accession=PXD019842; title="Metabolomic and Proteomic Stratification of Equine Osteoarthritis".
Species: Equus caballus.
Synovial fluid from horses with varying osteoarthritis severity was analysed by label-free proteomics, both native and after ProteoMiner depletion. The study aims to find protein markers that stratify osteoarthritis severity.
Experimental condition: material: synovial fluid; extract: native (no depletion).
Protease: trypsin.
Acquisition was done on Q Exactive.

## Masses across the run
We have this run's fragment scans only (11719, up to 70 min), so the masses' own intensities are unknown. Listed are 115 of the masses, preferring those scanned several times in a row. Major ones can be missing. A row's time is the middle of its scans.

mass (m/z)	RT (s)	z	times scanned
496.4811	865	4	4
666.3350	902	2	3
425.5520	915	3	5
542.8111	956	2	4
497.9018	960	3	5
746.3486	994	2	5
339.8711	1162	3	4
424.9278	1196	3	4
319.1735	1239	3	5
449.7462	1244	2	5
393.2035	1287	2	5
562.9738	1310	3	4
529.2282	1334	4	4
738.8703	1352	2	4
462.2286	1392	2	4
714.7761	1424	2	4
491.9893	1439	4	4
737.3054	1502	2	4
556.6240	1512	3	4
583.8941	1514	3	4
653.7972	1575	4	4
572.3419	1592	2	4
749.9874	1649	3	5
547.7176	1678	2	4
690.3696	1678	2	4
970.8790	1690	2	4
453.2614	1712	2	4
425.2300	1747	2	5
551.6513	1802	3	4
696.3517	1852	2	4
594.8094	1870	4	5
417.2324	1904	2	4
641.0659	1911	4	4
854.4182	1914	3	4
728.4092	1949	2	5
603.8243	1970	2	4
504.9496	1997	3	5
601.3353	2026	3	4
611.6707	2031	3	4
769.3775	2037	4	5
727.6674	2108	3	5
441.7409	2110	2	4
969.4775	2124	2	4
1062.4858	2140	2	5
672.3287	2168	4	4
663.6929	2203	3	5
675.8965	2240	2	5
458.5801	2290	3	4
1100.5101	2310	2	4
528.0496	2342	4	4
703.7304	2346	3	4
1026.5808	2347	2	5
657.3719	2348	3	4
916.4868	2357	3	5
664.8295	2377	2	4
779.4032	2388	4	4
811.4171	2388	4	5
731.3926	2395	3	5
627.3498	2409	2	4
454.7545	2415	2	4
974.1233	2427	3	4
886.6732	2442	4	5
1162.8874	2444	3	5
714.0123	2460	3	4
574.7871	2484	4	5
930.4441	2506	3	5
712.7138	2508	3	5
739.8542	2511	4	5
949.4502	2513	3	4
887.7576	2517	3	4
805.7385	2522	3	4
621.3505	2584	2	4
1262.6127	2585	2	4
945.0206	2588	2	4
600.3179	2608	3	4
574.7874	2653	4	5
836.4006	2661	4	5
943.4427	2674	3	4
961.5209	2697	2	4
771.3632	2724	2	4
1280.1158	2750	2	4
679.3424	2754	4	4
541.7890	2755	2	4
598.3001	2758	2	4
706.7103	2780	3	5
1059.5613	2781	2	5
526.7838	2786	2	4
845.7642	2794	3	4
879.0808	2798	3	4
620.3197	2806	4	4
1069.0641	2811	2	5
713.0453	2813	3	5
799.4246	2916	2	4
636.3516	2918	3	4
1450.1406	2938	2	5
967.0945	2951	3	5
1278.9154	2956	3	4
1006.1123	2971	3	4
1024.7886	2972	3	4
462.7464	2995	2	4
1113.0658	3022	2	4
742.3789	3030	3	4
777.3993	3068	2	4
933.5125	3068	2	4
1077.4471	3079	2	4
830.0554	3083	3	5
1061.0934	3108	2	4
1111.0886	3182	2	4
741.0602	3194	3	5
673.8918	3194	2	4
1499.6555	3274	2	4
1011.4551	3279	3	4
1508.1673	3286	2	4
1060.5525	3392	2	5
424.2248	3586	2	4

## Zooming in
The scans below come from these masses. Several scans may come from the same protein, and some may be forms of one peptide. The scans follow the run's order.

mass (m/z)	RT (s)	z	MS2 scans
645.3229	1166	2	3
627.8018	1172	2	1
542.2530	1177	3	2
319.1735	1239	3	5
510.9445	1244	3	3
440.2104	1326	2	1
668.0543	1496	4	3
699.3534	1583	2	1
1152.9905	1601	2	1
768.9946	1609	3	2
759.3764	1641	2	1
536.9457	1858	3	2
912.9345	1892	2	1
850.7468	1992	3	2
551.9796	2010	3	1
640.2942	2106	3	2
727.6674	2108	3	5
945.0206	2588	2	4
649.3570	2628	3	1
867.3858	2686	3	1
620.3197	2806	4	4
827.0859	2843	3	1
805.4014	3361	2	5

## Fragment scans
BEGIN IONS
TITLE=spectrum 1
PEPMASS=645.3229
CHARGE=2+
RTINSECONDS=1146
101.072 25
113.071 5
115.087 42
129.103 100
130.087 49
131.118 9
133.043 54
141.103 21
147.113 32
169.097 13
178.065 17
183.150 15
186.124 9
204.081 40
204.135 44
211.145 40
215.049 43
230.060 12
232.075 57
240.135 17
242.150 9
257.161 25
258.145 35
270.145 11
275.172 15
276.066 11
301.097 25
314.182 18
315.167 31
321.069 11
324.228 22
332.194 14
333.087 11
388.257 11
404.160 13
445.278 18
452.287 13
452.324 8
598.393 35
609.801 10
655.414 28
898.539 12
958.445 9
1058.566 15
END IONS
Fragment matches:
| m/z | ion |
|---|---|
| 147.113 | y(1) |
| 275.172 | y(2) |
| 388.257 | y(3) |
| 598.393 | y(5) |
| 898.539 | y(7) |
| 1058.566 | y(8) |
| 609.801 | y(9)^2 |
| 232.075 | b(2) |
| 129.103 | y(1)-H2O |
| 130.087 | y(1)-NH3 |
| 257.161 | y(2)-H2O |
| 258.145 | y(2)-NH3 |
| 204.081 | a(2) |
| 324.228 | internal PLL |
| 452.287 | internal PLLQ |
| 101.072 | immonium Q |
| 133.043 | immonium C(cam) |
Match: AC[Carbamidomethyl]C[Carbamidomethyl]DK[Carbamidomethyl]PLLQK (low); alternatively AC[Carbamidomethyl]C[Carbamidomethyl]D[Carbamidomethyl]KPLLQK (very low)
Too few site-determining ions to place the modification firmly.

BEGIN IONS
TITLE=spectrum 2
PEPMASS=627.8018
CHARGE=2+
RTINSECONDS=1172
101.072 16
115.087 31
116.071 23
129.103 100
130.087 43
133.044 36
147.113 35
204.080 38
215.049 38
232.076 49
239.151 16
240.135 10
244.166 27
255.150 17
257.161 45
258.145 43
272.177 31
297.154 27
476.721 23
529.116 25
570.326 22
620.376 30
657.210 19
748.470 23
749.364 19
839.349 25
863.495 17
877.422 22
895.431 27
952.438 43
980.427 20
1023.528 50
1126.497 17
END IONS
Fragment matches:
| m/z | ion |
|---|---|
| 147.113 | y(1) |
| 863.495 | y(7) |
| 1023.528 | y(8) |
| 232.076 | b(2) |
| 529.116 | b(4) |
| 657.210 | b(5) |
| 980.427 | b(8) |
| 129.103 | y(1)-H2O |
| 130.087 | y(1)-NH3 |
| 257.161 | y(2)-H2O |
| 258.145 | y(2)-NH3 |
| 204.080 | a(2) |
| 952.438 | a(8) |
| 101.072 | immonium Q |
| 133.044 | immonium C(cam) |
Match: AC[Carbamidomethyl]C[Carbamidomethyl]DKPLLQK with a sodium ion in place of a proton (+21.982 Da); the site is not settled (high)

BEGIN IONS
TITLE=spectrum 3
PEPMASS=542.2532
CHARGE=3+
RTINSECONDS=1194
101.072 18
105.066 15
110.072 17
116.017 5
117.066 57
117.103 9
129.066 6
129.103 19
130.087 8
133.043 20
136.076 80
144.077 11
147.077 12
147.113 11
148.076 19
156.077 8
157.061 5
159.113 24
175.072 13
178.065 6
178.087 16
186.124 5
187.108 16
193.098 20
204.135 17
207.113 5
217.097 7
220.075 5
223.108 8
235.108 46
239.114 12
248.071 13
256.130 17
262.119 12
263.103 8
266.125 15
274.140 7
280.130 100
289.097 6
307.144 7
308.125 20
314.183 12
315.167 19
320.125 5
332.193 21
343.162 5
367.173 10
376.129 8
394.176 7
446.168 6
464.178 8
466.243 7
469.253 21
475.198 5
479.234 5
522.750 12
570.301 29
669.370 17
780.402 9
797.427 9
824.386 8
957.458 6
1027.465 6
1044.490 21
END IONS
Fragment matches:
| m/z | ion |
|---|---|
| 147.113 | y(1) |
| 204.135 | y(2) |
| 332.193 | y(3) |
| 469.253 | y(4) |
| 570.301 | y(5) |
| 669.370 | y(6) |
| 797.427 | y(7) |
| 957.458 | y(8) |
| 479.234 | y(8)^2 |
| 1044.490 | y(9) |
| 522.750 | y(9)^2 |
| 308.125 | b(2) |
| 129.103 | y(1)-H2O |
| 130.087 | y(1)-NH3 |
| 186.124 | y(2)-H2O |
| 187.108 | y(2)-NH3 |
| 314.183 | y(3)-H2O |
| 315.167 | y(3)-NH3 |
| 780.402 | y(7)-NH3 |
| 1027.465 | y(9)-NH3 |
| 464.178 | b(4)-H2O |
| 117.066 | a(1) |
| 280.130 | a(2) |
| 147.077 | internal SS-CO |
| 157.061 | internal SS-H2O |
| 175.072 | internal SS |
| 220.075 | internal SC[Carbamidomethyl]-CO |
| 239.114 | internal TH |
| 248.071 | internal SC[Carbamidomethyl] |
| 256.130 | internal SSV-H2O |
| 266.125 | internal HQ |
| 274.140 | internal SSV |
| 289.097 | internal C[Carbamidomethyl]Q |
| 367.173 | internal THQ |
| 376.129 | internal SC[Carbamidomethyl]Q |
| 466.243 | internal QVTH |
| 475.198 | internal VSC[Carbamidomethyl]Q |
| 101.072 | immonium Q |
| 110.072 | immonium H |
| 133.043 | immonium C(cam) |
| 136.076 | immonium Y |
Match: [Carbamidomethyl]-SYSSVSC[Carbamidomethyl]QVTHQGK (moderate)

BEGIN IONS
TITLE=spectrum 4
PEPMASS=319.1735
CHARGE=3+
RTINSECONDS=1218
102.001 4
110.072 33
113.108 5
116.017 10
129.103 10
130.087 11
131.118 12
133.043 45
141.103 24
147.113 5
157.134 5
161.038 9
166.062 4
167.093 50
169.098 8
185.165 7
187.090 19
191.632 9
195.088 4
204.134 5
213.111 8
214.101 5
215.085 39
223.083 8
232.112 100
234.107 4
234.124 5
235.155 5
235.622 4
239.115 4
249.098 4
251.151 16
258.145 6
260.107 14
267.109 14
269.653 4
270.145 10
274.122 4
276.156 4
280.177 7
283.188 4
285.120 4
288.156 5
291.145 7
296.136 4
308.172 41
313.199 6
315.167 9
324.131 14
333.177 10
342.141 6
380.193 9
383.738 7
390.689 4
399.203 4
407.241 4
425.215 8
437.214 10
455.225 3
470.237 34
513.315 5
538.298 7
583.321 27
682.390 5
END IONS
Fragment matches:
| m/z | ion |
|---|---|
| 147.113 | y(1) |
| 276.156 | y(2) |
| 470.237 | y(3) |
| 235.622 | y(3)^2 |
| 583.321 | y(4) |
| 682.390 | y(5) |
| 274.122 | b(2) |
| 129.103 | y(1)-H2O |
| 130.087 | y(1)-NH3 |
| 258.145 | y(2)-H2O |
| 110.072 | immonium H |
| 133.043 | immonium C(cam) |
Match: LC[Carbamidomethyl]VLH[Carbamidomethyl]EK (low); alternatively LC[Carbamidomethyl]VLHE[Carbamidomethyl]K (very low)
Too few site-determining ions to place the modification firmly.

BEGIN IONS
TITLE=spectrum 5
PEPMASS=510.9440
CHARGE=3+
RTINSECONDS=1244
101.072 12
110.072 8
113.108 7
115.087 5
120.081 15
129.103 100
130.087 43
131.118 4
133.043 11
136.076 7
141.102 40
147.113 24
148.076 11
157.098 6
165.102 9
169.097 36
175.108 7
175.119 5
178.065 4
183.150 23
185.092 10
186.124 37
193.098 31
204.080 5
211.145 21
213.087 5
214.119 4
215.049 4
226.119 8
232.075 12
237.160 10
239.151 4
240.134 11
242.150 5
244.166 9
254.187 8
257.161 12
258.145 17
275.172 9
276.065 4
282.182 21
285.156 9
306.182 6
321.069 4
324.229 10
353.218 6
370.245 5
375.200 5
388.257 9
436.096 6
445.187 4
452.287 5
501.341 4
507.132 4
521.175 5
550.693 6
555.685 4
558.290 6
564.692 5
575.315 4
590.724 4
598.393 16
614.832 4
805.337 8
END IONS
Fragment matches:
| m/z | ion |
|---|---|
| 147.113 | y(1) |
| 275.172 | y(2) |
| 388.257 | y(3) |
| 501.341 | y(4) |
| 598.393 | y(5) |
| 370.245 | b(3) |
| 805.337 | b(6) |
| 129.103 | y(1)-H2O |
| 130.087 | y(1)-NH3 |
| 257.161 | y(2)-H2O |
| 258.145 | y(2)-NH3 |
| 282.182 | b(2)-NH3 |
| 141.102 | b(2)-H2O^2 |
| 353.218 | b(3)-NH3 |
| 324.229 | internal PLL |
| 436.096 | internal C[Carbamidomethyl]C[Carbamidomethyl]D |
| 452.287 | internal PLLQ |
| 507.132 | internal AC[Carbamidomethyl]C[Carbamidomethyl]D |
| 101.072 | immonium Q |
| 133.043 | immonium C(cam) |
Match: [Carbamidomethyl]-LKAC[Carbamidomethyl]C[Carbamidomethyl]DKPLLQK (low); alternatively LK[Carbamidomethyl]AC[Carbamidomethyl]C[Carbamidomethyl]DKPLLQK (very low)
Too few site-determining ions to place the modification firmly.

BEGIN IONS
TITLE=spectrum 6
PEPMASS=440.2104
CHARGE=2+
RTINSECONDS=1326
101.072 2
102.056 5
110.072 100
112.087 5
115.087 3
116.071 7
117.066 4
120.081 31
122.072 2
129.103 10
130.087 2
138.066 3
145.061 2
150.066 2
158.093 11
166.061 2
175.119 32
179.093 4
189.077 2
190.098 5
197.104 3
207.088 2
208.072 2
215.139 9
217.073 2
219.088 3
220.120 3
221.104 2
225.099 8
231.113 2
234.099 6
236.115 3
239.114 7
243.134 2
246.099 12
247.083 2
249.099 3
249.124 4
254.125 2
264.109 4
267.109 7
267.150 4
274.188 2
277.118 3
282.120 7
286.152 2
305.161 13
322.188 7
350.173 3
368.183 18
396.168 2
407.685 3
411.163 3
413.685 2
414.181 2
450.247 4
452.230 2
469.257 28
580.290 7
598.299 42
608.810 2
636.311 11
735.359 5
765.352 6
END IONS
Fragment matches:
| m/z | ion |
|---|---|
| 175.119 | y(1) |
| 322.188 | y(2) |
| 469.257 | y(3) |
| 598.299 | y(4) |
| 735.359 | y(5) |
| 368.183 | y(5)^2 |
| 145.061 | b(2) |
| 282.120 | b(3) |
| 411.163 | b(4) |
| 158.093 | y(1)-NH3 |
| 305.161 | y(2)-NH3 |
| 452.230 | y(3)-NH3 |
| 580.290 | y(4)-H2O |
| 264.109 | b(3)-H2O |
| 117.066 | a(2) |
| 254.125 | a(3) |
| 197.104 | internal SH-CO |
| 207.088 | internal SH-H2O |
| 225.099 | internal SH |
| 239.114 | internal HE-CO |
| 249.099 | internal HE-H2O |
| 249.124 | internal EF-CO |
| 267.109 | internal HE |
| 277.118 | internal EF |
| 396.168 | internal HEF-H2O |
| 414.181 | internal HEF |
| 102.056 | immonium E |
| 110.072 | immonium H |
| 112.087 | immonium R-NH3 |
| 120.081 | immonium F |
Match: GSHEFFR (very high)

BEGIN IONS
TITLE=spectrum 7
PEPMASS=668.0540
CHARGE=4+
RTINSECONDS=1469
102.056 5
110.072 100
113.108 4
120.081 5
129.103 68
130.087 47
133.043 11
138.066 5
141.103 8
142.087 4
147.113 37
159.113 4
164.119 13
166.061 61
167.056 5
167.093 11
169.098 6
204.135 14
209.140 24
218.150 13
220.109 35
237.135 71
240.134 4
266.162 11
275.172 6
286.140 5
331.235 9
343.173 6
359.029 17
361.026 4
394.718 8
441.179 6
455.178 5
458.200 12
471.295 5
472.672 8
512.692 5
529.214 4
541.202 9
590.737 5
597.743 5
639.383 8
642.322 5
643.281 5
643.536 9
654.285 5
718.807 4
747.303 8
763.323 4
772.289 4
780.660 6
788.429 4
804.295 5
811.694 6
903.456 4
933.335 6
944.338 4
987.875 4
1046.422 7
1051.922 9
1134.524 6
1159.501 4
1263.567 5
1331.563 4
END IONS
Fragment matches:
| m/z | ion |
|---|---|
| 147.113 | y(1) |
| 218.150 | y(2) |
| 331.235 | y(3) |
| 788.429 | y(7) |
| 394.718 | y(7)^2 |
| 903.456 | y(8) |
| 1134.524 | y(10) |
| 1263.567 | y(11) |
| 811.694 | y(20)^3 |
| 237.135 | b(2) |
| 590.737 | b(9)^2 |
| 129.103 | y(1)-H2O |
| 130.087 | y(1)-NH3 |
| 209.140 | a(2) |
| 266.162 | internal HK |
| 286.140 | internal GDL |
| 343.173 | internal DRA |
| 458.200 | internal ADDR |
| 102.056 | immonium E |
| 110.072 | immonium H |
| 133.043 | immonium C(cam) |
Match: VHKEC[Carbamidomethyl]C[Carbamidomethyl]H[Carbamidomethyl]GDLLEC[Carbamidomethyl]ADDRADLAK (very low); alternatively VHK[Carbamidomethyl]EC[Carbamidomethyl]C[Carbamidomethyl]HGDLLEC[Carbamidomethyl]ADDRADLAK (very low); alternatively VHKE[Carbamidomethyl]C[Carbamidomethyl]C[Carbamidomethyl]HGDLLEC[Carbamidomethyl]ADDRADLAK (very low)
Too few site-determining ions to place the modification firmly.

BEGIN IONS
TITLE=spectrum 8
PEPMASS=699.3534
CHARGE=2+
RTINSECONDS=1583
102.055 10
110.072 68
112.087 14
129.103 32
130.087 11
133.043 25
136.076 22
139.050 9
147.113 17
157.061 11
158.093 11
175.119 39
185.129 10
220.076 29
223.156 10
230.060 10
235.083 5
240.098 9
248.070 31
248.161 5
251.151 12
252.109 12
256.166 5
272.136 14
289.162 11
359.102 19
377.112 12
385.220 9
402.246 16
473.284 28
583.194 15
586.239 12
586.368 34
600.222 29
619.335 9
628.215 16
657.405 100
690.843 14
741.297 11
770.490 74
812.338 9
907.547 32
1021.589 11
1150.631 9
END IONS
Fragment matches:
| m/z | ion |
|---|---|
| 175.119 | y(1) |
| 289.162 | y(2) |
| 402.246 | y(3) |
| 473.284 | y(4) |
| 586.368 | y(5) |
| 657.405 | y(6) |
| 770.490 | y(7) |
| 907.547 | y(8) |
| 1021.589 | y(9) |
| 1150.631 | y(10) |
| 619.335 | y(11)^2 |
| 248.070 | b(2) |
| 377.112 | b(3) |
| 628.215 | b(5) |
| 741.297 | b(6) |
| 812.338 | b(7) |
| 158.093 | y(1)-NH3 |
| 272.136 | y(2)-NH3 |
| 385.220 | y(3)-NH3 |
| 230.060 | b(2)-H2O |
| 359.102 | b(3)-H2O |
| 133.043 | a(1) |
| 220.076 | a(2) |
| 600.222 | a(5) |
| 690.843 | precursor-NH3^2 |
| 185.129 | internal LA |
| 223.156 | internal HL-CO |
| 251.151 | internal HL |
| 252.109 | internal NH |
| 256.166 | internal ALA |
| 102.055 | immonium E |
| 110.072 | immonium H |
| 112.087 | immonium R-NH3 |
Match: C[Carbamidomethyl]SENHLALALNR (very high)

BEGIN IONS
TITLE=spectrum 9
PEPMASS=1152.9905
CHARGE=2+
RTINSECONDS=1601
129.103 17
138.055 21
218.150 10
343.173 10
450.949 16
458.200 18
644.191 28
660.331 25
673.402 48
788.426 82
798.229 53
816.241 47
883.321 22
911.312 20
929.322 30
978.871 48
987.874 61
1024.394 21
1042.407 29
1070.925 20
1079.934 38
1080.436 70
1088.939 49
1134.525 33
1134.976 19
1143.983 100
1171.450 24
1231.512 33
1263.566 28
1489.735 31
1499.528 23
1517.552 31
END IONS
Fragment matches:
| m/z | ion |
|---|---|
| 218.150 | y(2) |
| 673.402 | y(6) |
| 788.426 | y(7) |
| 1134.525 | y(10) |
| 1263.566 | y(11) |
| 1489.735 | y(13) |
| 644.191 | b(4) |
| 816.241 | b(6) |
| 929.322 | b(7) |
| 1042.407 | b(8) |
| 1171.450 | b(9) |
| 1517.552 | b(12) |
| 987.874 | b(16)^2 |
| 1079.934 | b(18)^2 |
| 129.103 | y(1)-H2O |
| 798.229 | b(6)-H2O |
| 911.312 | b(7)-H2O |
| 1024.394 | b(8)-H2O |
| 1499.528 | b(12)-H2O |
| 978.871 | b(16)-H2O^2 |
| 1070.925 | b(18)-H2O^2 |
| 1143.983 | precursor-H2O^2 |
| 343.173 | internal DRA |
| 458.200 | internal ADDR |
| 1080.436 | b(18)^2+i |
Match: EC[Carbamidomethyl]C[Carbamidomethyl]H[Carbamidomethyl]GDLLEC[Carbamidomethyl]ADDRADLAK (very low); alternatively [Carbamidomethyl]-EC[Carbamidomethyl]C[Carbamidomethyl]HGDLLEC[Carbamidomethyl]ADDRADLAK (very low); alternatively E[Carbamidomethyl]C[Carbamidomethyl]C[Carbamidomethyl]HGDLLEC[Carbamidomethyl]ADDRADLAK (very low)
Too few site-determining ions to place the modification firmly.

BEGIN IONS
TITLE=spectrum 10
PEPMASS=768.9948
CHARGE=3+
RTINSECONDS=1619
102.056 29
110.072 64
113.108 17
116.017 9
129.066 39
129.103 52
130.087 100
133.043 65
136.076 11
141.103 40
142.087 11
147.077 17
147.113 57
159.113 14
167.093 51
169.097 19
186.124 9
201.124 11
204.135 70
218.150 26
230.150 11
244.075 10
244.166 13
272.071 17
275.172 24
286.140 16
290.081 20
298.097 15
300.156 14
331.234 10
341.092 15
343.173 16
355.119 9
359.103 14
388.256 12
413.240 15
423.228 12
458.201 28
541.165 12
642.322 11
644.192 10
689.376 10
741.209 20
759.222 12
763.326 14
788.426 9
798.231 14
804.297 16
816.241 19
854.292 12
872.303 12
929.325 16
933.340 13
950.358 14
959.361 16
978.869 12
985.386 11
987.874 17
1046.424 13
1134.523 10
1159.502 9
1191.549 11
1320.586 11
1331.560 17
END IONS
Fragment matches:
| m/z | ion |
|---|---|
| 147.113 | y(1) |
| 218.150 | y(2) |
| 331.234 | y(3) |
| 788.426 | y(7) |
| 1134.523 | y(10) |
| 1320.586 | y(11) |
| 290.081 | b(2) |
| 644.192 | b(5) |
| 759.222 | b(6) |
| 872.303 | b(7) |
| 985.386 | b(8) |
| 987.874 | b(16)^2 |
| 129.103 | y(1)-H2O |
| 130.087 | y(1)-NH3 |
| 201.124 | y(2)-NH3 |
| 272.071 | b(2)-H2O |
| 741.209 | b(6)-H2O |
| 854.292 | b(7)-H2O |
| 978.869 | b(16)-H2O^2 |
| 102.056 | a(1) |
| 286.140 | internal GDL |
| 300.156 | internal ADL |
| 343.173 | internal DRA |
| 355.119 | internal C[Carbamidomethyl]HG |
| 413.240 | internal LLE[Carbamidomethyl] |
| 458.201 | internal ADDR |
| 110.072 | immonium H |
| 133.043 | immonium C(cam) |
Match: EC[Carbamidomethyl]C[Carbamidomethyl]HGDLLE[Carbamidomethyl]C[Carbamidomethyl]ADDRADLAK (low); alternatively EC[Carbamidomethyl]C[Carbamidomethyl]HGDLLEC[Carbamidomethyl]AD[Carbamidomethyl]DRADLAK (very low); alternatively EC[Carbamidomethyl]C[Carbamidomethyl]HGDLLEC[Carbamidomethyl]ADD[Carbamidomethyl]RADLAK (very low); alternatively EC[Carbamidomethyl]C[Carbamidomethyl]HGDLLEC[Carbamidomethyl]ADDRAD[Carbamidomethyl]LAK (very low)
Too few site-determining ions to place the modification firmly.

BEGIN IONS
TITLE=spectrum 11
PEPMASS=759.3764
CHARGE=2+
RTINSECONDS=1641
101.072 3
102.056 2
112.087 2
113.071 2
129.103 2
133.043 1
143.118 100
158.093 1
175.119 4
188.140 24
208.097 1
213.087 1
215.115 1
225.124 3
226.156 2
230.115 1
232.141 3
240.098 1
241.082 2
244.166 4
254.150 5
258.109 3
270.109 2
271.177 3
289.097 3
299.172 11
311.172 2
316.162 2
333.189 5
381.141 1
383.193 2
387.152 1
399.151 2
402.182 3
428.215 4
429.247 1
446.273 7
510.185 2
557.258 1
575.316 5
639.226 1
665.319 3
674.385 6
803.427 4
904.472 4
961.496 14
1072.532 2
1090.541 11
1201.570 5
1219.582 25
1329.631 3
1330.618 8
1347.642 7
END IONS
Fragment matches:
| m/z | ion |
|---|---|
| 175.119 | y(1) |
| 232.141 | y(2) |
| 333.189 | y(3) |
| 446.273 | y(4) |
| 575.316 | y(5) |
| 674.385 | y(6) |
| 803.427 | y(7) |
| 904.472 | y(8) |
| 961.496 | y(9) |
| 1090.541 | y(10) |
| 1219.582 | y(11) |
| 1347.642 | y(12) |
| 299.172 | b(2) |
| 428.215 | b(3) |
| 557.258 | b(4) |
| 158.093 | y(1)-NH3 |
| 215.115 | y(2)-NH3 |
| 316.162 | y(3)-NH3 |
| 429.247 | y(4)-NH3 |
| 1072.532 | y(10)-H2O |
| 1201.570 | y(11)-H2O |
| 1329.631 | y(12)-H2O |
| 1330.618 | y(12)-NH3 |
| 665.319 | y(12)-H2O^2 |
| 143.118 | a(1) |
| 271.177 | a(2) |
| 230.115 | internal QE-CO |
| 240.098 | internal QE-H2O |
| 258.109 | internal QE |
| 387.152 | internal QEE |
| 101.072 | immonium Q |
| 102.056 | immonium E |
| 112.087 | immonium R-NH3 |
Match: [Carbamidomethyl]-IQEEGTEVELTGR (high)

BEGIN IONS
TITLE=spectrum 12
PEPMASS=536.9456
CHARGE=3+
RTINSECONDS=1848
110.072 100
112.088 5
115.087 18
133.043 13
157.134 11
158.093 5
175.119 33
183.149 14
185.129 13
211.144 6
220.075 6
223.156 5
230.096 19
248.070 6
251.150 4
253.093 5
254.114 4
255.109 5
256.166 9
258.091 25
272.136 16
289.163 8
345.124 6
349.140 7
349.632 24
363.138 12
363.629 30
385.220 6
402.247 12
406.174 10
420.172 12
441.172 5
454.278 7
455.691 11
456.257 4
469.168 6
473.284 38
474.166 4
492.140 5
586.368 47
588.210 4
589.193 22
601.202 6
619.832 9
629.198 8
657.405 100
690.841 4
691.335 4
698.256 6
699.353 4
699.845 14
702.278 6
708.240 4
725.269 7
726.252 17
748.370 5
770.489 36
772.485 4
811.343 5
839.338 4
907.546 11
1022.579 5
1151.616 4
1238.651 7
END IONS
Against scan 8, the neutral mass is about 211.12 Da heavier. The peaks in common include scan 8's y(1), y(2), y(3), y(4), y(5), y(6), y(7) and y(8). Moved by the same mass: scan 8's b(5) to 839.338 (b(7) here).
Fragment matches:
| m/z | ion |
|---|---|
| 175.119 | y(1) |
| 289.163 | y(2) |
| 402.247 | y(3) |
| 473.284 | y(4) |
| 586.368 | y(5) |
| 657.405 | y(6) |
| 770.489 | y(7) |
| 907.546 | y(8) |
| 454.278 | y(8)^2 |
| 1022.579 | y(9) |
| 1151.616 | y(10) |
| 1238.651 | y(11) |
| 619.832 | y(11)^2 |
| 699.845 | y(12)^2 |
| 748.370 | y(13)^2 |
| 211.144 | b(2) |
| 702.278 | b(6) |
| 839.338 | b(7) |
| 420.172 | b(7)^2 |
| 158.093 | y(1)-NH3 |
| 272.136 | y(2)-NH3 |
| 385.220 | y(3)-NH3 |
| 456.257 | y(4)-NH3 |
| 690.841 | y(12)-H2O^2 |
| 691.335 | y(12)-NH3^2 |
| 183.149 | a(2) |
| 811.343 | a(7) |
| 157.134 | internal LA-CO |
| 185.129 | internal LA |
| 220.075 | internal C[Carbamidomethyl]S-CO |
| 223.156 | internal HL-CO |
| 230.096 | internal PC[Carbamidomethyl]-CO |
| 248.070 | internal C[Carbamidomethyl]S |
| 251.150 | internal HL |
| 253.093 | internal N[Deamidated]H |
| 256.166 | internal ALA |
| 258.091 | internal PC[Carbamidomethyl] |
| 345.124 | internal PC[Carbamidomethyl]S |
| 469.168 | internal SEN[Deamidated]H |
| 474.166 | internal PC[Carbamidomethyl]SE |
| 492.140 | internal C[Carbamidomethyl]SEN[Deamidated] |
| 589.193 | internal PC[Carbamidomethyl]SEN[Deamidated] |
| 726.252 | internal PC[Carbamidomethyl]SEN[Deamidated]H |
| 110.072 | immonium H |
| 112.088 | immonium R-NH3 |
| 133.043 | immonium C(cam) |
Match: LPC[Carbamidomethyl]SEN[Deamidated]HLALALNR (very high)

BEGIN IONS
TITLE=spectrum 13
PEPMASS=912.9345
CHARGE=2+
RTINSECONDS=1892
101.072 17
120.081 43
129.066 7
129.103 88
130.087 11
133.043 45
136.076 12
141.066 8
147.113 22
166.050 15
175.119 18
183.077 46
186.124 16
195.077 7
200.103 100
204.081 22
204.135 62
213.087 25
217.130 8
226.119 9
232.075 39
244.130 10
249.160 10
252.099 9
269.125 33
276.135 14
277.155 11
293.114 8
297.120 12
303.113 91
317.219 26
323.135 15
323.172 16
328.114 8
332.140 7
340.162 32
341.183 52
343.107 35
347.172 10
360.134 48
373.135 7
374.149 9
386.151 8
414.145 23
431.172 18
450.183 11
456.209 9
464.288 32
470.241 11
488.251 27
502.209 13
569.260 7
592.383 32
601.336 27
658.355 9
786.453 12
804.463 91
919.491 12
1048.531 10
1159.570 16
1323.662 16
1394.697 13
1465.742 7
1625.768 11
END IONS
Fragment matches:
| m/z | ion |
|---|---|
| 147.113 | y(1) |
| 204.135 | y(2) |
| 317.219 | y(3) |
| 464.288 | y(4) |
| 592.383 | y(5) |
| 804.463 | y(7) |
| 919.491 | y(8) |
| 1048.531 | y(9) |
| 1323.662 | y(11) |
| 1394.697 | y(12) |
| 1465.742 | y(13) |
| 1625.768 | y(14) |
| 200.103 | b(2) |
| 360.134 | b(3) |
| 431.172 | b(4) |
| 502.209 | b(5) |
| 129.103 | y(1)-H2O |
| 130.087 | y(1)-NH3 |
| 186.124 | y(2)-H2O |
| 786.453 | y(7)-H2O |
| 1159.570 | y(10)-NH3 |
| 183.077 | b(2)-NH3 |
| 343.107 | b(3)-NH3 |
| 414.145 | b(4)-NH3 |
| 332.140 | a(3) |
| 204.081 | internal C[Carbamidomethyl]A-CO |
| 213.087 | internal DP |
| 232.075 | internal C[Carbamidomethyl]A |
| 244.130 | internal DK |
| 276.135 | internal FQ |
| 303.113 | internal C[Carbamidomethyl]AA |
| 328.114 | internal DPD |
| 341.183 | internal PDK |
| 347.172 | internal AFQ |
| 373.135 | internal QED |
| 450.183 | internal C[Carbamidomethyl]AAF |
| 456.209 | internal DPDK |
| 488.251 | internal PDKF |
| 601.336 | internal PDKFL |
| 658.355 | internal PDKFLG |
| 101.072 | immonium Q |
| 120.081 | immonium F |
| 133.043 | immonium C(cam) |
Match: AQC[Carbamidomethyl]AAFQEDPDKFLGK (very high)

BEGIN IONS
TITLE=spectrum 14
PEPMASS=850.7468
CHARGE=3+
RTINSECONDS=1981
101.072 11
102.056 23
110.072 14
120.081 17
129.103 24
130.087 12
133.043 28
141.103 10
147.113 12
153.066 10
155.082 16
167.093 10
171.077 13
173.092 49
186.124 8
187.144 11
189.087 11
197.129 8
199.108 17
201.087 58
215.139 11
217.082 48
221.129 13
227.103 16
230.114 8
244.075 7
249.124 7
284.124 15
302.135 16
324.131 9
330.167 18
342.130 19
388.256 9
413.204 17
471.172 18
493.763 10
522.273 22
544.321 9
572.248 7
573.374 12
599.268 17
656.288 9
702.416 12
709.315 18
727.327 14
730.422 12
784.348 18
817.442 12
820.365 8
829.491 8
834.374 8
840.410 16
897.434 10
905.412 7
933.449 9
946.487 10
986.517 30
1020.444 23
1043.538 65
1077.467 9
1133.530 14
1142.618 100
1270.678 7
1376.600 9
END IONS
Fragment matches:
| m/z | ion |
|---|---|
| 147.113 | y(1) |
| 388.256 | y(3) |
| 573.374 | y(4) |
| 702.416 | y(5) |
| 817.442 | y(6) |
| 946.487 | y(7) |
| 1043.538 | y(8) |
| 522.273 | y(8)^2 |
| 201.087 | b(2) |
| 302.135 | b(3) |
| 834.374 | b(7) |
| 905.412 | b(8) |
| 1020.444 | b(9) |
| 1133.530 | b(10) |
| 129.103 | y(1)-H2O |
| 130.087 | y(1)-NH3 |
| 284.124 | b(3)-H2O |
| 1376.600 | b(12)-H2O |
| 173.092 | a(2) |
| 324.131 | internal HAD |
| 342.130 | internal PED |
| 471.172 | internal PEDE |
| 656.288 | internal PEDEK[Carbamidomethyl] |
| 784.348 | internal PEDEK[Carbamidomethyl]Q |
| 101.072 | immonium Q |
| 102.056 | immonium E |
| 110.072 | immonium H |
| 120.081 | immonium F |
| 133.043 | immonium C(cam) |
Match: AETFTFHADIC[Carbamidomethyl]TLPEDEK[Carbamidomethyl]QIK (moderate)

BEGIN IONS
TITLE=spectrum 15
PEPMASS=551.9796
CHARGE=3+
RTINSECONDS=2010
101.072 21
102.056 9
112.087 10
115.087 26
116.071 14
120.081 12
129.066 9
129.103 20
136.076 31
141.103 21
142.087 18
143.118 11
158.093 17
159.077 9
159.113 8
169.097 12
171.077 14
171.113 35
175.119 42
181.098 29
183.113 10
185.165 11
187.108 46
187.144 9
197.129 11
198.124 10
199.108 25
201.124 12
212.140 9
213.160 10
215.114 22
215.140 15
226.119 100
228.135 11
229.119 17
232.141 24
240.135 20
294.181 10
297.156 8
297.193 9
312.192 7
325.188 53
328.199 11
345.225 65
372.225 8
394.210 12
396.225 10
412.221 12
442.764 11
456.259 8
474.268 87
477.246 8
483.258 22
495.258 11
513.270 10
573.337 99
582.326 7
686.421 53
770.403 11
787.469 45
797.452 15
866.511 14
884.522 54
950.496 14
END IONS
Fragment matches:
| m/z | ion |
|---|---|
| 175.119 | y(1) |
| 232.141 | y(2) |
| 345.225 | y(3) |
| 474.268 | y(4) |
| 573.337 | y(5) |
| 686.421 | y(6) |
| 787.469 | y(7) |
| 884.522 | y(8) |
| 442.764 | y(8)^2 |
| 483.258 | b(4) |
| 582.326 | b(5) |
| 770.403 | b(7) |
| 158.093 | y(1)-NH3 |
| 215.114 | y(2)-NH3 |
| 328.199 | y(3)-NH3 |
| 456.259 | y(4)-H2O |
| 866.511 | y(8)-H2O |
| 240.135 | b(2)-H2O |
| 169.097 | b(3)-H2O^2 |
| 950.496 | b(9)-H2O |
| 159.113 | a(1) |
| 143.118 | internal IG-CO |
| 171.113 | internal IG |
| 181.098 | internal TP-H2O |
| 185.165 | internal LV-CO |
| 187.108 | internal VS |
| 187.144 | internal TL-CO |
| 197.129 | internal TL-H2O |
| 198.124 | internal PQ-CO |
| 199.108 | internal TP |
| 201.124 | internal VE-CO |
| 213.160 | internal LV |
| 215.140 | internal TL |
| 226.119 | internal PQ |
| 228.135 | internal QV |
| 229.119 | internal VE |
| 294.181 | internal PTL-H2O |
| 297.156 | internal APQ |
| 312.192 | internal PTL |
| 325.188 | internal PQV |
| 396.225 | internal APQV |
| 412.221 | internal PQVS |
| 513.270 | internal PQVST |
| 101.072 | immonium Q |
| 102.056 | immonium E |
| 112.087 | immonium R-NH3 |
Match: K[Carboxymethyl]APQVSTPTLVEIGR (moderate); alternatively [Carboxymethyl]-KAPQVSTPTLVEIGR (very low)
Too few site-determining ions to place the modification firmly.

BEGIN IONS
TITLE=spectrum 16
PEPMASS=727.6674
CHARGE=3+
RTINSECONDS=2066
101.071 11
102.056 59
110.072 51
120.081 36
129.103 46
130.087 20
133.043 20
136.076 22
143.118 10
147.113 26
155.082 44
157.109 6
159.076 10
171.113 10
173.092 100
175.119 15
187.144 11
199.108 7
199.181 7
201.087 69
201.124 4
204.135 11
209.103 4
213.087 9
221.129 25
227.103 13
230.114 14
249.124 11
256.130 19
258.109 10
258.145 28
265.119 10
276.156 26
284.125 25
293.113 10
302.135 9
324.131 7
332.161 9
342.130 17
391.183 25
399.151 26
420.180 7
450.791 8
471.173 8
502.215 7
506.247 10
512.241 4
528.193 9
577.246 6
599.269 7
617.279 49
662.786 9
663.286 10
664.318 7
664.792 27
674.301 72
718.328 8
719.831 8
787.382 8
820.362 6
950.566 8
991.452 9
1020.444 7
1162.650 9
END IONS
Fragment matches:
| m/z | ion |
|---|---|
| 147.113 | y(1) |
| 276.156 | y(2) |
| 391.183 | y(3) |
| 577.246 | y(4) |
| 674.301 | y(5) |
| 787.382 | y(6) |
| 201.087 | b(2) |
| 302.135 | b(3) |
| 1020.444 | b(9) |
| 129.103 | y(1)-H2O |
| 130.087 | y(1)-NH3 |
| 258.145 | y(2)-H2O |
| 284.125 | b(3)-H2O |
| 173.092 | a(2) |
| 209.103 | internal HA |
| 221.129 | internal TF-CO |
| 249.124 | internal TF |
| 324.131 | internal HAD |
| 399.151 | internal PE[Carbamidomethyl]D |
| 528.193 | internal PE[Carbamidomethyl]DE |
| 102.056 | immonium E |
| 110.072 | immonium H |
| 120.081 | immonium F |
| 133.043 | immonium C(cam) |
Match: AETFTFHADIC[Carbamidomethyl]TLPE[Carbamidomethyl]DEK (low); alternatively AETFTFH[Carbamidomethyl]ADIC[Carbamidomethyl]TLPEDEK (very low)
Too few site-determining ions to place the modification firmly.

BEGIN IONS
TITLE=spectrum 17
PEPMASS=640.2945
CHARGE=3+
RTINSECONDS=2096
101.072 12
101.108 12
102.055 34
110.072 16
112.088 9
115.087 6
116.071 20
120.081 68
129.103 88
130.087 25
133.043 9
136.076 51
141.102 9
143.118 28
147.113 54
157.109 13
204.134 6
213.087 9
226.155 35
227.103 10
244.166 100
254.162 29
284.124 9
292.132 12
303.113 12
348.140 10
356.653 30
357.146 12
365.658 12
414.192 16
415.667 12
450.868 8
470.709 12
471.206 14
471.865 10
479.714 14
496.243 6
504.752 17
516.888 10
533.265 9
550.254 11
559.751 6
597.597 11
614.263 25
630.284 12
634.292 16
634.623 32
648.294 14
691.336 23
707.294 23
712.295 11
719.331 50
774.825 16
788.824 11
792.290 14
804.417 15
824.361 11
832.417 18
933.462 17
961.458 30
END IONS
Fragment matches:
| m/z | ion |
|---|---|
| 147.113 | y(1) |
| 244.166 | y(2) |
| 479.714 | y(8)^2 |
| 254.162 | b(2) |
| 414.192 | b(3) |
| 648.294 | b(5) |
| 719.331 | b(6) |
| 832.417 | b(7) |
| 961.458 | b(8) |
| 614.263 | b(10)^2 |
| 707.294 | b(12)^2 |
| 788.824 | b(13)^2 |
| 129.103 | y(1)-H2O |
| 130.087 | y(1)-NH3 |
| 226.155 | y(2)-H2O |
| 470.709 | y(8)-H2O^2 |
| 471.206 | y(8)-NH3^2 |
| 824.361 | y(14)-H2O^2 |
| 630.284 | b(5)-H2O |
| 691.336 | a(6) |
| 804.417 | a(7) |
| 933.462 | a(8) |
| 634.292 | precursor-H2O^3 |
| 634.623 | precursor-NH3^3 |
| 101.108 | immonium K |
| 102.055 | immonium E |
| 112.088 | immonium R-NH3 |
| 120.081 | immonium F |
| 133.043 | immonium C(cam) |
| 136.076 | immonium Y |
Match: RPC[Carbamidomethyl]FSALELDEGYVPK with a calcium ion in place of two protons (+37.947 Da); the site is not settled (high)

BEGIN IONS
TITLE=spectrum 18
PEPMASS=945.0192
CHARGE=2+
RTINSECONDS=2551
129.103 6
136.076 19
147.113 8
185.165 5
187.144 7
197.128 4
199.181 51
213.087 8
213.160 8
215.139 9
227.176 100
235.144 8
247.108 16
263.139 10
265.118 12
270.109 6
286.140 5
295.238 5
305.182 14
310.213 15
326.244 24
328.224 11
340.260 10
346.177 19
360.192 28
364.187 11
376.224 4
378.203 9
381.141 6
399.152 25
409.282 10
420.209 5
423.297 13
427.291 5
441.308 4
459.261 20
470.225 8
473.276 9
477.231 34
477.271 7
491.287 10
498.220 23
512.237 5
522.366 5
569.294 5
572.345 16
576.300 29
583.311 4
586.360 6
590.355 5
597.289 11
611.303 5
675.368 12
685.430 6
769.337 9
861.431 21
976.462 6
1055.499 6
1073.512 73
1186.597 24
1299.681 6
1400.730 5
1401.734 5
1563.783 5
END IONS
Fragment matches:
| m/z | ion |
|---|---|
| 147.113 | y(1) |
| 305.182 | y(3) |
| 420.209 | y(4) |
| 477.231 | y(5) |
| 576.300 | y(6) |
| 675.368 | y(7) |
| 861.431 | y(9) |
| 976.462 | y(10) |
| 1073.512 | y(11) |
| 1186.597 | y(12) |
| 1299.681 | y(13) |
| 1400.730 | y(14) |
| 1563.783 | y(15) |
| 227.176 | b(2) |
| 326.244 | b(3) |
| 590.355 | b(5) |
| 129.103 | y(1)-H2O |
| 1055.499 | y(11)-H2O |
| 572.345 | b(5)-H2O |
| 685.430 | b(6)-H2O |
| 199.181 | a(2) |
| 185.165 | internal LV-CO |
| 187.144 | internal TI-CO |
| 197.128 | internal TI-H2O |
| 213.087 | internal PD |
| 213.160 | internal LV |
| 215.139 | internal TI |
| 235.144 | internal VY-CO |
| 247.108 | internal YT-H2O |
| 263.139 | internal VY |
| 265.118 | internal YT |
| 270.109 | internal PDG |
| 286.140 | internal GEV |
| 310.213 | internal TIL-H2O |
| 328.224 | internal TIL |
| 346.177 | internal VYT-H2O |
| 360.192 | internal YTI-H2O |
| 364.187 | internal VYT |
| 376.224 | internal LVY |
| 378.203 | internal YTI |
| 399.152 | internal PDGE |
| 477.271 | internal LVYT |
| 491.287 | internal YTIL |
| 498.220 | internal PDGEV |
| 597.289 | internal PDGEVV |
| 136.076 | immonium Y |
| 1401.734 | y(14)+i |
Match: LLVYTILPDGEVVGDSAK (very high)

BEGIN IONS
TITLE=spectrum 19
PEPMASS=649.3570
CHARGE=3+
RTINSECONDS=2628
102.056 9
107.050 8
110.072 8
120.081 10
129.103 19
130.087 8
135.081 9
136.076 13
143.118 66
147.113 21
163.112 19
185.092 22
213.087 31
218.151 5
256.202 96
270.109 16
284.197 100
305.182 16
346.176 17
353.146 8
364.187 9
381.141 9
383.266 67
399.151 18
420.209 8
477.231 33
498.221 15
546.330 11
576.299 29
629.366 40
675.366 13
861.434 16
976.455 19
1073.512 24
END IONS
Against scan 18, the neutral mass is about 57.03 Da heavier. Recurring here: that scan's y(3), y(4), y(5), y(6), y(7), y(9), y(10) and y(11). Shifted by that mass: scan 18's b(2) to 284.197, b(3) to 383.266.
Fragment matches:
| m/z | ion |
|---|---|
| 147.113 | y(1) |
| 218.151 | y(2) |
| 305.182 | y(3) |
| 420.209 | y(4) |
| 477.231 | y(5) |
| 576.299 | y(6) |
| 675.366 | y(7) |
| 861.434 | y(9) |
| 976.455 | y(10) |
| 1073.512 | y(11) |
| 284.197 | b(2) |
| 383.266 | b(3) |
| 546.330 | b(4) |
| 129.103 | y(1)-H2O |
| 130.087 | y(1)-NH3 |
| 629.366 | b(5)-H2O |
| 143.118 | a(1) |
| 256.202 | a(2) |
| 185.092 | internal PD-CO |
| 213.087 | internal PD |
| 270.109 | internal PDG |
| 346.176 | internal VYT-H2O |
| 364.187 | internal VYT |
| 399.151 | internal PDGE |
| 498.221 | internal PDGEV |
| 102.056 | immonium E |
| 136.076 | immonium Y |
Match: [Carbamidomethyl]-LLVYTILPDGEVVGDSAK (moderate)

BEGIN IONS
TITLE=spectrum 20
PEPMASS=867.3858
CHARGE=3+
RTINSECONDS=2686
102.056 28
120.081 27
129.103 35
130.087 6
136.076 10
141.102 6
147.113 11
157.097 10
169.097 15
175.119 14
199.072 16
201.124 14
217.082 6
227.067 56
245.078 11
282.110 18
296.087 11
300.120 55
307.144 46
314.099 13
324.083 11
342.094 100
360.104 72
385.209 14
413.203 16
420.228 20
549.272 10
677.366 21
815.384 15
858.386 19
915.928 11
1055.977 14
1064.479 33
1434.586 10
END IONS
Fragment matches:
| m/z | ion |
|---|---|
| 147.113 | y(1) |
| 307.144 | y(2) |
| 420.228 | y(3) |
| 549.272 | y(4) |
| 677.366 | y(5) |
| 1434.586 | y(12) |
| 858.386 | y(15)^2 |
| 1064.479 | y(19)^2 |
| 245.078 | b(2) |
| 360.104 | b(3) |
| 129.103 | y(1)-H2O |
| 130.087 | y(1)-NH3 |
| 1055.977 | y(19)-NH3^2 |
| 227.067 | b(2)-H2O |
| 342.094 | b(3)-H2O |
| 102.056 | a(1) |
| 217.082 | a(2) |
| 141.102 | internal PA-CO |
| 169.097 | internal PA |
| 282.110 | internal PSD-H2O |
| 300.120 | internal PSD |
| 413.203 | internal DLPS |
| 120.081 | immonium F |
Match: EDDLPSDLPALAADFAEDKEIC[Carbamidomethyl]K plus a calcium ion in place of two protons (+37.947 Da), site not determined (low)

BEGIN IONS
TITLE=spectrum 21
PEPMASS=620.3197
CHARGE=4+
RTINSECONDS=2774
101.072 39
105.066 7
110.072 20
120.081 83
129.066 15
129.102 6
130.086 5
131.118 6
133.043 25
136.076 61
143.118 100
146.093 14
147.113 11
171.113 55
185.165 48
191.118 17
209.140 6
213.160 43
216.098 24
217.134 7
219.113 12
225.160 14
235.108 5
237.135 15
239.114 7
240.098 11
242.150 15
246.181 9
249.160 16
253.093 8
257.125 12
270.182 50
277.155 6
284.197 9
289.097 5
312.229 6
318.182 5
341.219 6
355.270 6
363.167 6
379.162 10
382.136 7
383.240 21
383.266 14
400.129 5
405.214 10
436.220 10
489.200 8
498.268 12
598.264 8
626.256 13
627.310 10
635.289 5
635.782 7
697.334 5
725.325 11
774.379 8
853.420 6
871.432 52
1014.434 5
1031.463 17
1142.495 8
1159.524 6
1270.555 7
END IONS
Fragment matches:
| m/z | ion |
|---|---|
| 147.113 | y(1) |
| 246.181 | y(2) |
| 383.240 | y(3) |
| 498.268 | y(4) |
| 627.310 | y(5) |
| 774.379 | y(6) |
| 871.432 | y(7) |
| 436.220 | y(7)^2 |
| 1031.463 | y(8) |
| 1159.524 | y(9) |
| 171.113 | b(2) |
| 270.182 | b(3) |
| 383.266 | b(4) |
| 129.102 | y(1)-H2O |
| 130.086 | y(1)-NH3 |
| 853.420 | y(7)-H2O |
| 1014.434 | y(8)-NH3 |
| 1142.495 | y(9)-NH3 |
| 1270.555 | y(10)-NH3 |
| 635.289 | y(10)-H2O^2 |
| 635.782 | y(10)-NH3^2 |
| 143.118 | a(2) |
| 355.270 | a(4) |
| 185.165 | internal LV-CO |
| 191.118 | internal AF-CO |
| 209.140 | internal HV-CO |
| 213.160 | internal LV |
| 216.098 | internal SQ |
| 219.113 | internal AF |
| 235.108 | internal FS |
| 237.135 | internal HV |
| 242.150 | internal LQ |
| 249.160 | internal YL-CO |
| 253.093 | internal DH |
| 257.125 | internal QQ |
| 277.155 | internal YL |
| 284.197 | internal LVA |
| 289.097 | internal QC[Carbamidomethyl] |
| 312.229 | internal VLV |
| 318.182 | internal VAF |
| 363.167 | internal FSQ |
| 379.162 | internal SQY |
| 382.136 | internal EDH |
| 405.214 | internal QYL |
| 489.200 | internal PFED |
| 626.256 | internal PFEDH |
| 725.325 | internal PFEDHV |
| 101.072 | immonium Q |
| 110.072 | immonium H |
| 120.081 | immonium F |
| 133.043 | immonium C(cam) |
| 136.076 | immonium Y |
Match: GLVLVAFSQYLQQC[Carbamidomethyl]PFEDHVK (very high)

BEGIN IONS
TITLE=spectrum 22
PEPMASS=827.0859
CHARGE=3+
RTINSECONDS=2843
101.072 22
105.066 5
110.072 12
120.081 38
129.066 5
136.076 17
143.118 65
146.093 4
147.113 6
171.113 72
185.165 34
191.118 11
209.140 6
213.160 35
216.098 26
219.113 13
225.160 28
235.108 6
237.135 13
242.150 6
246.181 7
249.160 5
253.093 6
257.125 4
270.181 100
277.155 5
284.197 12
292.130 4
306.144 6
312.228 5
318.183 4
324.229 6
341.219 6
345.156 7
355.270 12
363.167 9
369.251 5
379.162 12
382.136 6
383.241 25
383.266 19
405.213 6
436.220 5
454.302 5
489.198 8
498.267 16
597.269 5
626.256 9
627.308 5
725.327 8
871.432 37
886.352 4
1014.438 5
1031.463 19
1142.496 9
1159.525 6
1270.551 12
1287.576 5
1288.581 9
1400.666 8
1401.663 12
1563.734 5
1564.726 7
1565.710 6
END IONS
Compared with scan 21, this peptide measures about 0.99 Da heavier. Shared peaks include scan 21's y(2), y(3), y(4), y(5), y(7), y(7)^2, y(8) and y(9).
Fragment matches:
| m/z | ion |
|---|---|
| 147.113 | y(1) |
| 246.181 | y(2) |
| 383.241 | y(3) |
| 498.267 | y(4) |
| 627.308 | y(5) |
| 871.432 | y(7) |
| 436.220 | y(7)^2 |
| 1031.463 | y(8) |
| 1159.525 | y(9) |
| 1287.576 | y(10) |
| 1400.666 | y(11) |
| 1563.734 | y(12) |
| 171.113 | b(2) |
| 270.181 | b(3) |
| 383.266 | b(4) |
| 1014.438 | y(8)-NH3 |
| 1142.496 | y(9)-NH3 |
| 1270.551 | y(10)-NH3 |
| 143.118 | a(2) |
| 355.270 | a(4) |
| 185.165 | internal LV-CO |
| 191.118 | internal AF-CO |
| 209.140 | internal HV-CO |
| 213.160 | internal LV |
| 219.113 | internal AF |
| 235.108 | internal FS |
| 237.135 | internal HV |
| 242.150 | internal LQ |
| 249.160 | internal YL-CO |
| 253.093 | internal DH |
| 257.125 | internal QQ |
| 277.155 | internal YL |
| 284.197 | internal LVA |
| 306.144 | internal AFS |
| 312.228 | internal VLV |
| 318.183 | internal VAF |
| 382.136 | internal EDH |
| 405.213 | internal YLQ |
| 489.198 | internal PFED |
| 626.256 | internal PFEDH |
| 725.327 | internal PFEDHV |
| 101.072 | immonium Q |
| 110.072 | immonium H |
| 120.081 | immonium F |
| 136.076 | immonium Y |
| 1401.663 | y(11)+i |
| 1564.726 | y(12)+i |
Match: GLVLVAFSQ[Deamidated]YLQQC[Carbamidomethyl]PFEDHVK (moderate); alternatively GLVLVAFSQYLQQC[Carbamidomethyl]PFEDHVK at M+1 (very low); alternatively GLVLVAFSQYLQ[Deamidated]QC[Carbamidomethyl]PFEDHVK (very low)

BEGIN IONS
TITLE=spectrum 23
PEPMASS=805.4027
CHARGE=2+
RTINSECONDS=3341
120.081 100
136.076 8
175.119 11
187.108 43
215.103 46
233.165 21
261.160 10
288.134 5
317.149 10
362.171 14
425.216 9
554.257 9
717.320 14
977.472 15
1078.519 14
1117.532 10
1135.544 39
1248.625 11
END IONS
Fragment matches:
| m/z | ion |
|---|---|
| 175.119 | y(1) |
| 425.216 | y(3) |
| 554.257 | y(4) |
| 717.320 | y(5) |
| 977.472 | y(7) |
| 1078.519 | y(8) |
| 1135.544 | y(9) |
| 1248.625 | y(10) |
| 215.103 | b(2) |
| 362.171 | b(3) |
| 1117.532 | y(9)-H2O |
| 187.108 | a(2) |
| 233.165 | internal FL-CO |
| 261.160 | internal FL |
| 120.081 | immonium F |
| 136.076 | immonium Y |
Match: DVFLGTFLYEYSR (very high)

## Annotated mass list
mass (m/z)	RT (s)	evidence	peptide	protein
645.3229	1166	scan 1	AC[Carbamidomethyl]C[Carbamidomethyl]DK[Carbamidomethyl]PLLQK (only a guess)	ALB, if the peptide is right
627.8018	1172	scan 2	AC[Carbamidomethyl]C[Carbamidomethyl]DKPLLQK plus a sodium ion in place of a proton (+21.982 Da), site not determined	ALB
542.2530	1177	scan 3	[Carbamidomethyl]-SYSSVSC[Carbamidomethyl]QVTHQGK (uncertain)	IGL, if the peptide is right
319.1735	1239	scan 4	LC[Carbamidomethyl]VLH[Carbamidomethyl]EK (only a guess)	ALB, if the peptide is right
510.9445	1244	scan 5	[Carbamidomethyl]-LKAC[Carbamidomethyl]C[Carbamidomethyl]DKPLLQK (uncertain)	ALB, if the peptide is right
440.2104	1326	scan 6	GSHEFFR	A2M
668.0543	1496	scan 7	VHKEC[Carbamidomethyl]C[Carbamidomethyl]H[Carbamidomethyl]GDLLEC[Carbamidomethyl]ADDRADLAK (only a guess)	ALB, if the peptide is right
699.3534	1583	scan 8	C[Carbamidomethyl]SENHLALALNR	ALB
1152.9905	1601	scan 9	EC[Carbamidomethyl]C[Carbamidomethyl]H[Carbamidomethyl]GDLLEC[Carbamidomethyl]ADDRADLAK (only a guess)	ALB, if the peptide is right
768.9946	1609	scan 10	EC[Carbamidomethyl]C[Carbamidomethyl]HGDLLE[Carbamidomethyl]C[Carbamidomethyl]ADDRADLAK (only a guess)	ALB, if the peptide is right
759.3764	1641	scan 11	[Carbamidomethyl]-IQEEGTEVELTGR	A2M
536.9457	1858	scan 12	LPC[Carbamidomethyl]SEN[Deamidated]HLALALNR	ALB
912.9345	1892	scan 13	AQC[Carbamidomethyl]AAFQEDPDKFLGK	ALB
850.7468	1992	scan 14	AETFTFHADIC[Carbamidomethyl]TLPEDEK[Carbamidomethyl]QIK (uncertain)	ALB, if the peptide is right
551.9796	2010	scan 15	K[Carboxymethyl]APQVSTPTLVEIGR (uncertain)	ALB, if the peptide is right
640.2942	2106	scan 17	RPC[Carbamidomethyl]FSALELDEGYVPK and a calcium ion in place of two protons (+37.947 Da), position not fixed by the fragments	ALB
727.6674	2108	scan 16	AETFTFHADIC[Carbamidomethyl]TLPE[Carbamidomethyl]DEK (only a guess)	ALB, if the peptide is right
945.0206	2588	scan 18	LLVYTILPDGEVVGDSAK	A2M
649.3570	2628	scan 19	[Carbamidomethyl]-LLVYTILPDGEVVGDSAK (uncertain)	A2M, if the peptide is right
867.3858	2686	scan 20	EDDLPSDLPALAADFAEDKEIC[Carbamidomethyl]K + a calcium ion in place of two protons (+37.947 Da) (site open) (only a guess)	ALB, if the peptide is right
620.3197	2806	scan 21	GLVLVAFSQYLQQC[Carbamidomethyl]PFEDHVK	ALB
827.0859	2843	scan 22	GLVLVAFSQ[Deamidated]YLQQC[Carbamidomethyl]PFEDHVK (modification uncertain)	ALB
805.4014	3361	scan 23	DVFLGTFLYEYSR	ALB

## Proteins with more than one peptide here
- Scans 2, 8, 12, 13, 17, 21, 22 and 23: 7 peptides of Albumin (ALB, P35747). These scans cover residues 45-65, 145-160, 300-309, 347-359, 469-482 and 508-523 of its 607 residues. Scans 1, 4, 5, 7, 9, 10, 14, 15, 16 and 20 may belong here too.
- Scans 6, 11 and 18: 3 peptides of Alpha-2-macroglobulin (A2M, F6RI47). These scans cover residues 326-338, 540-557 and 716-722 of its 1476 residues. Scan 19 may belong here too.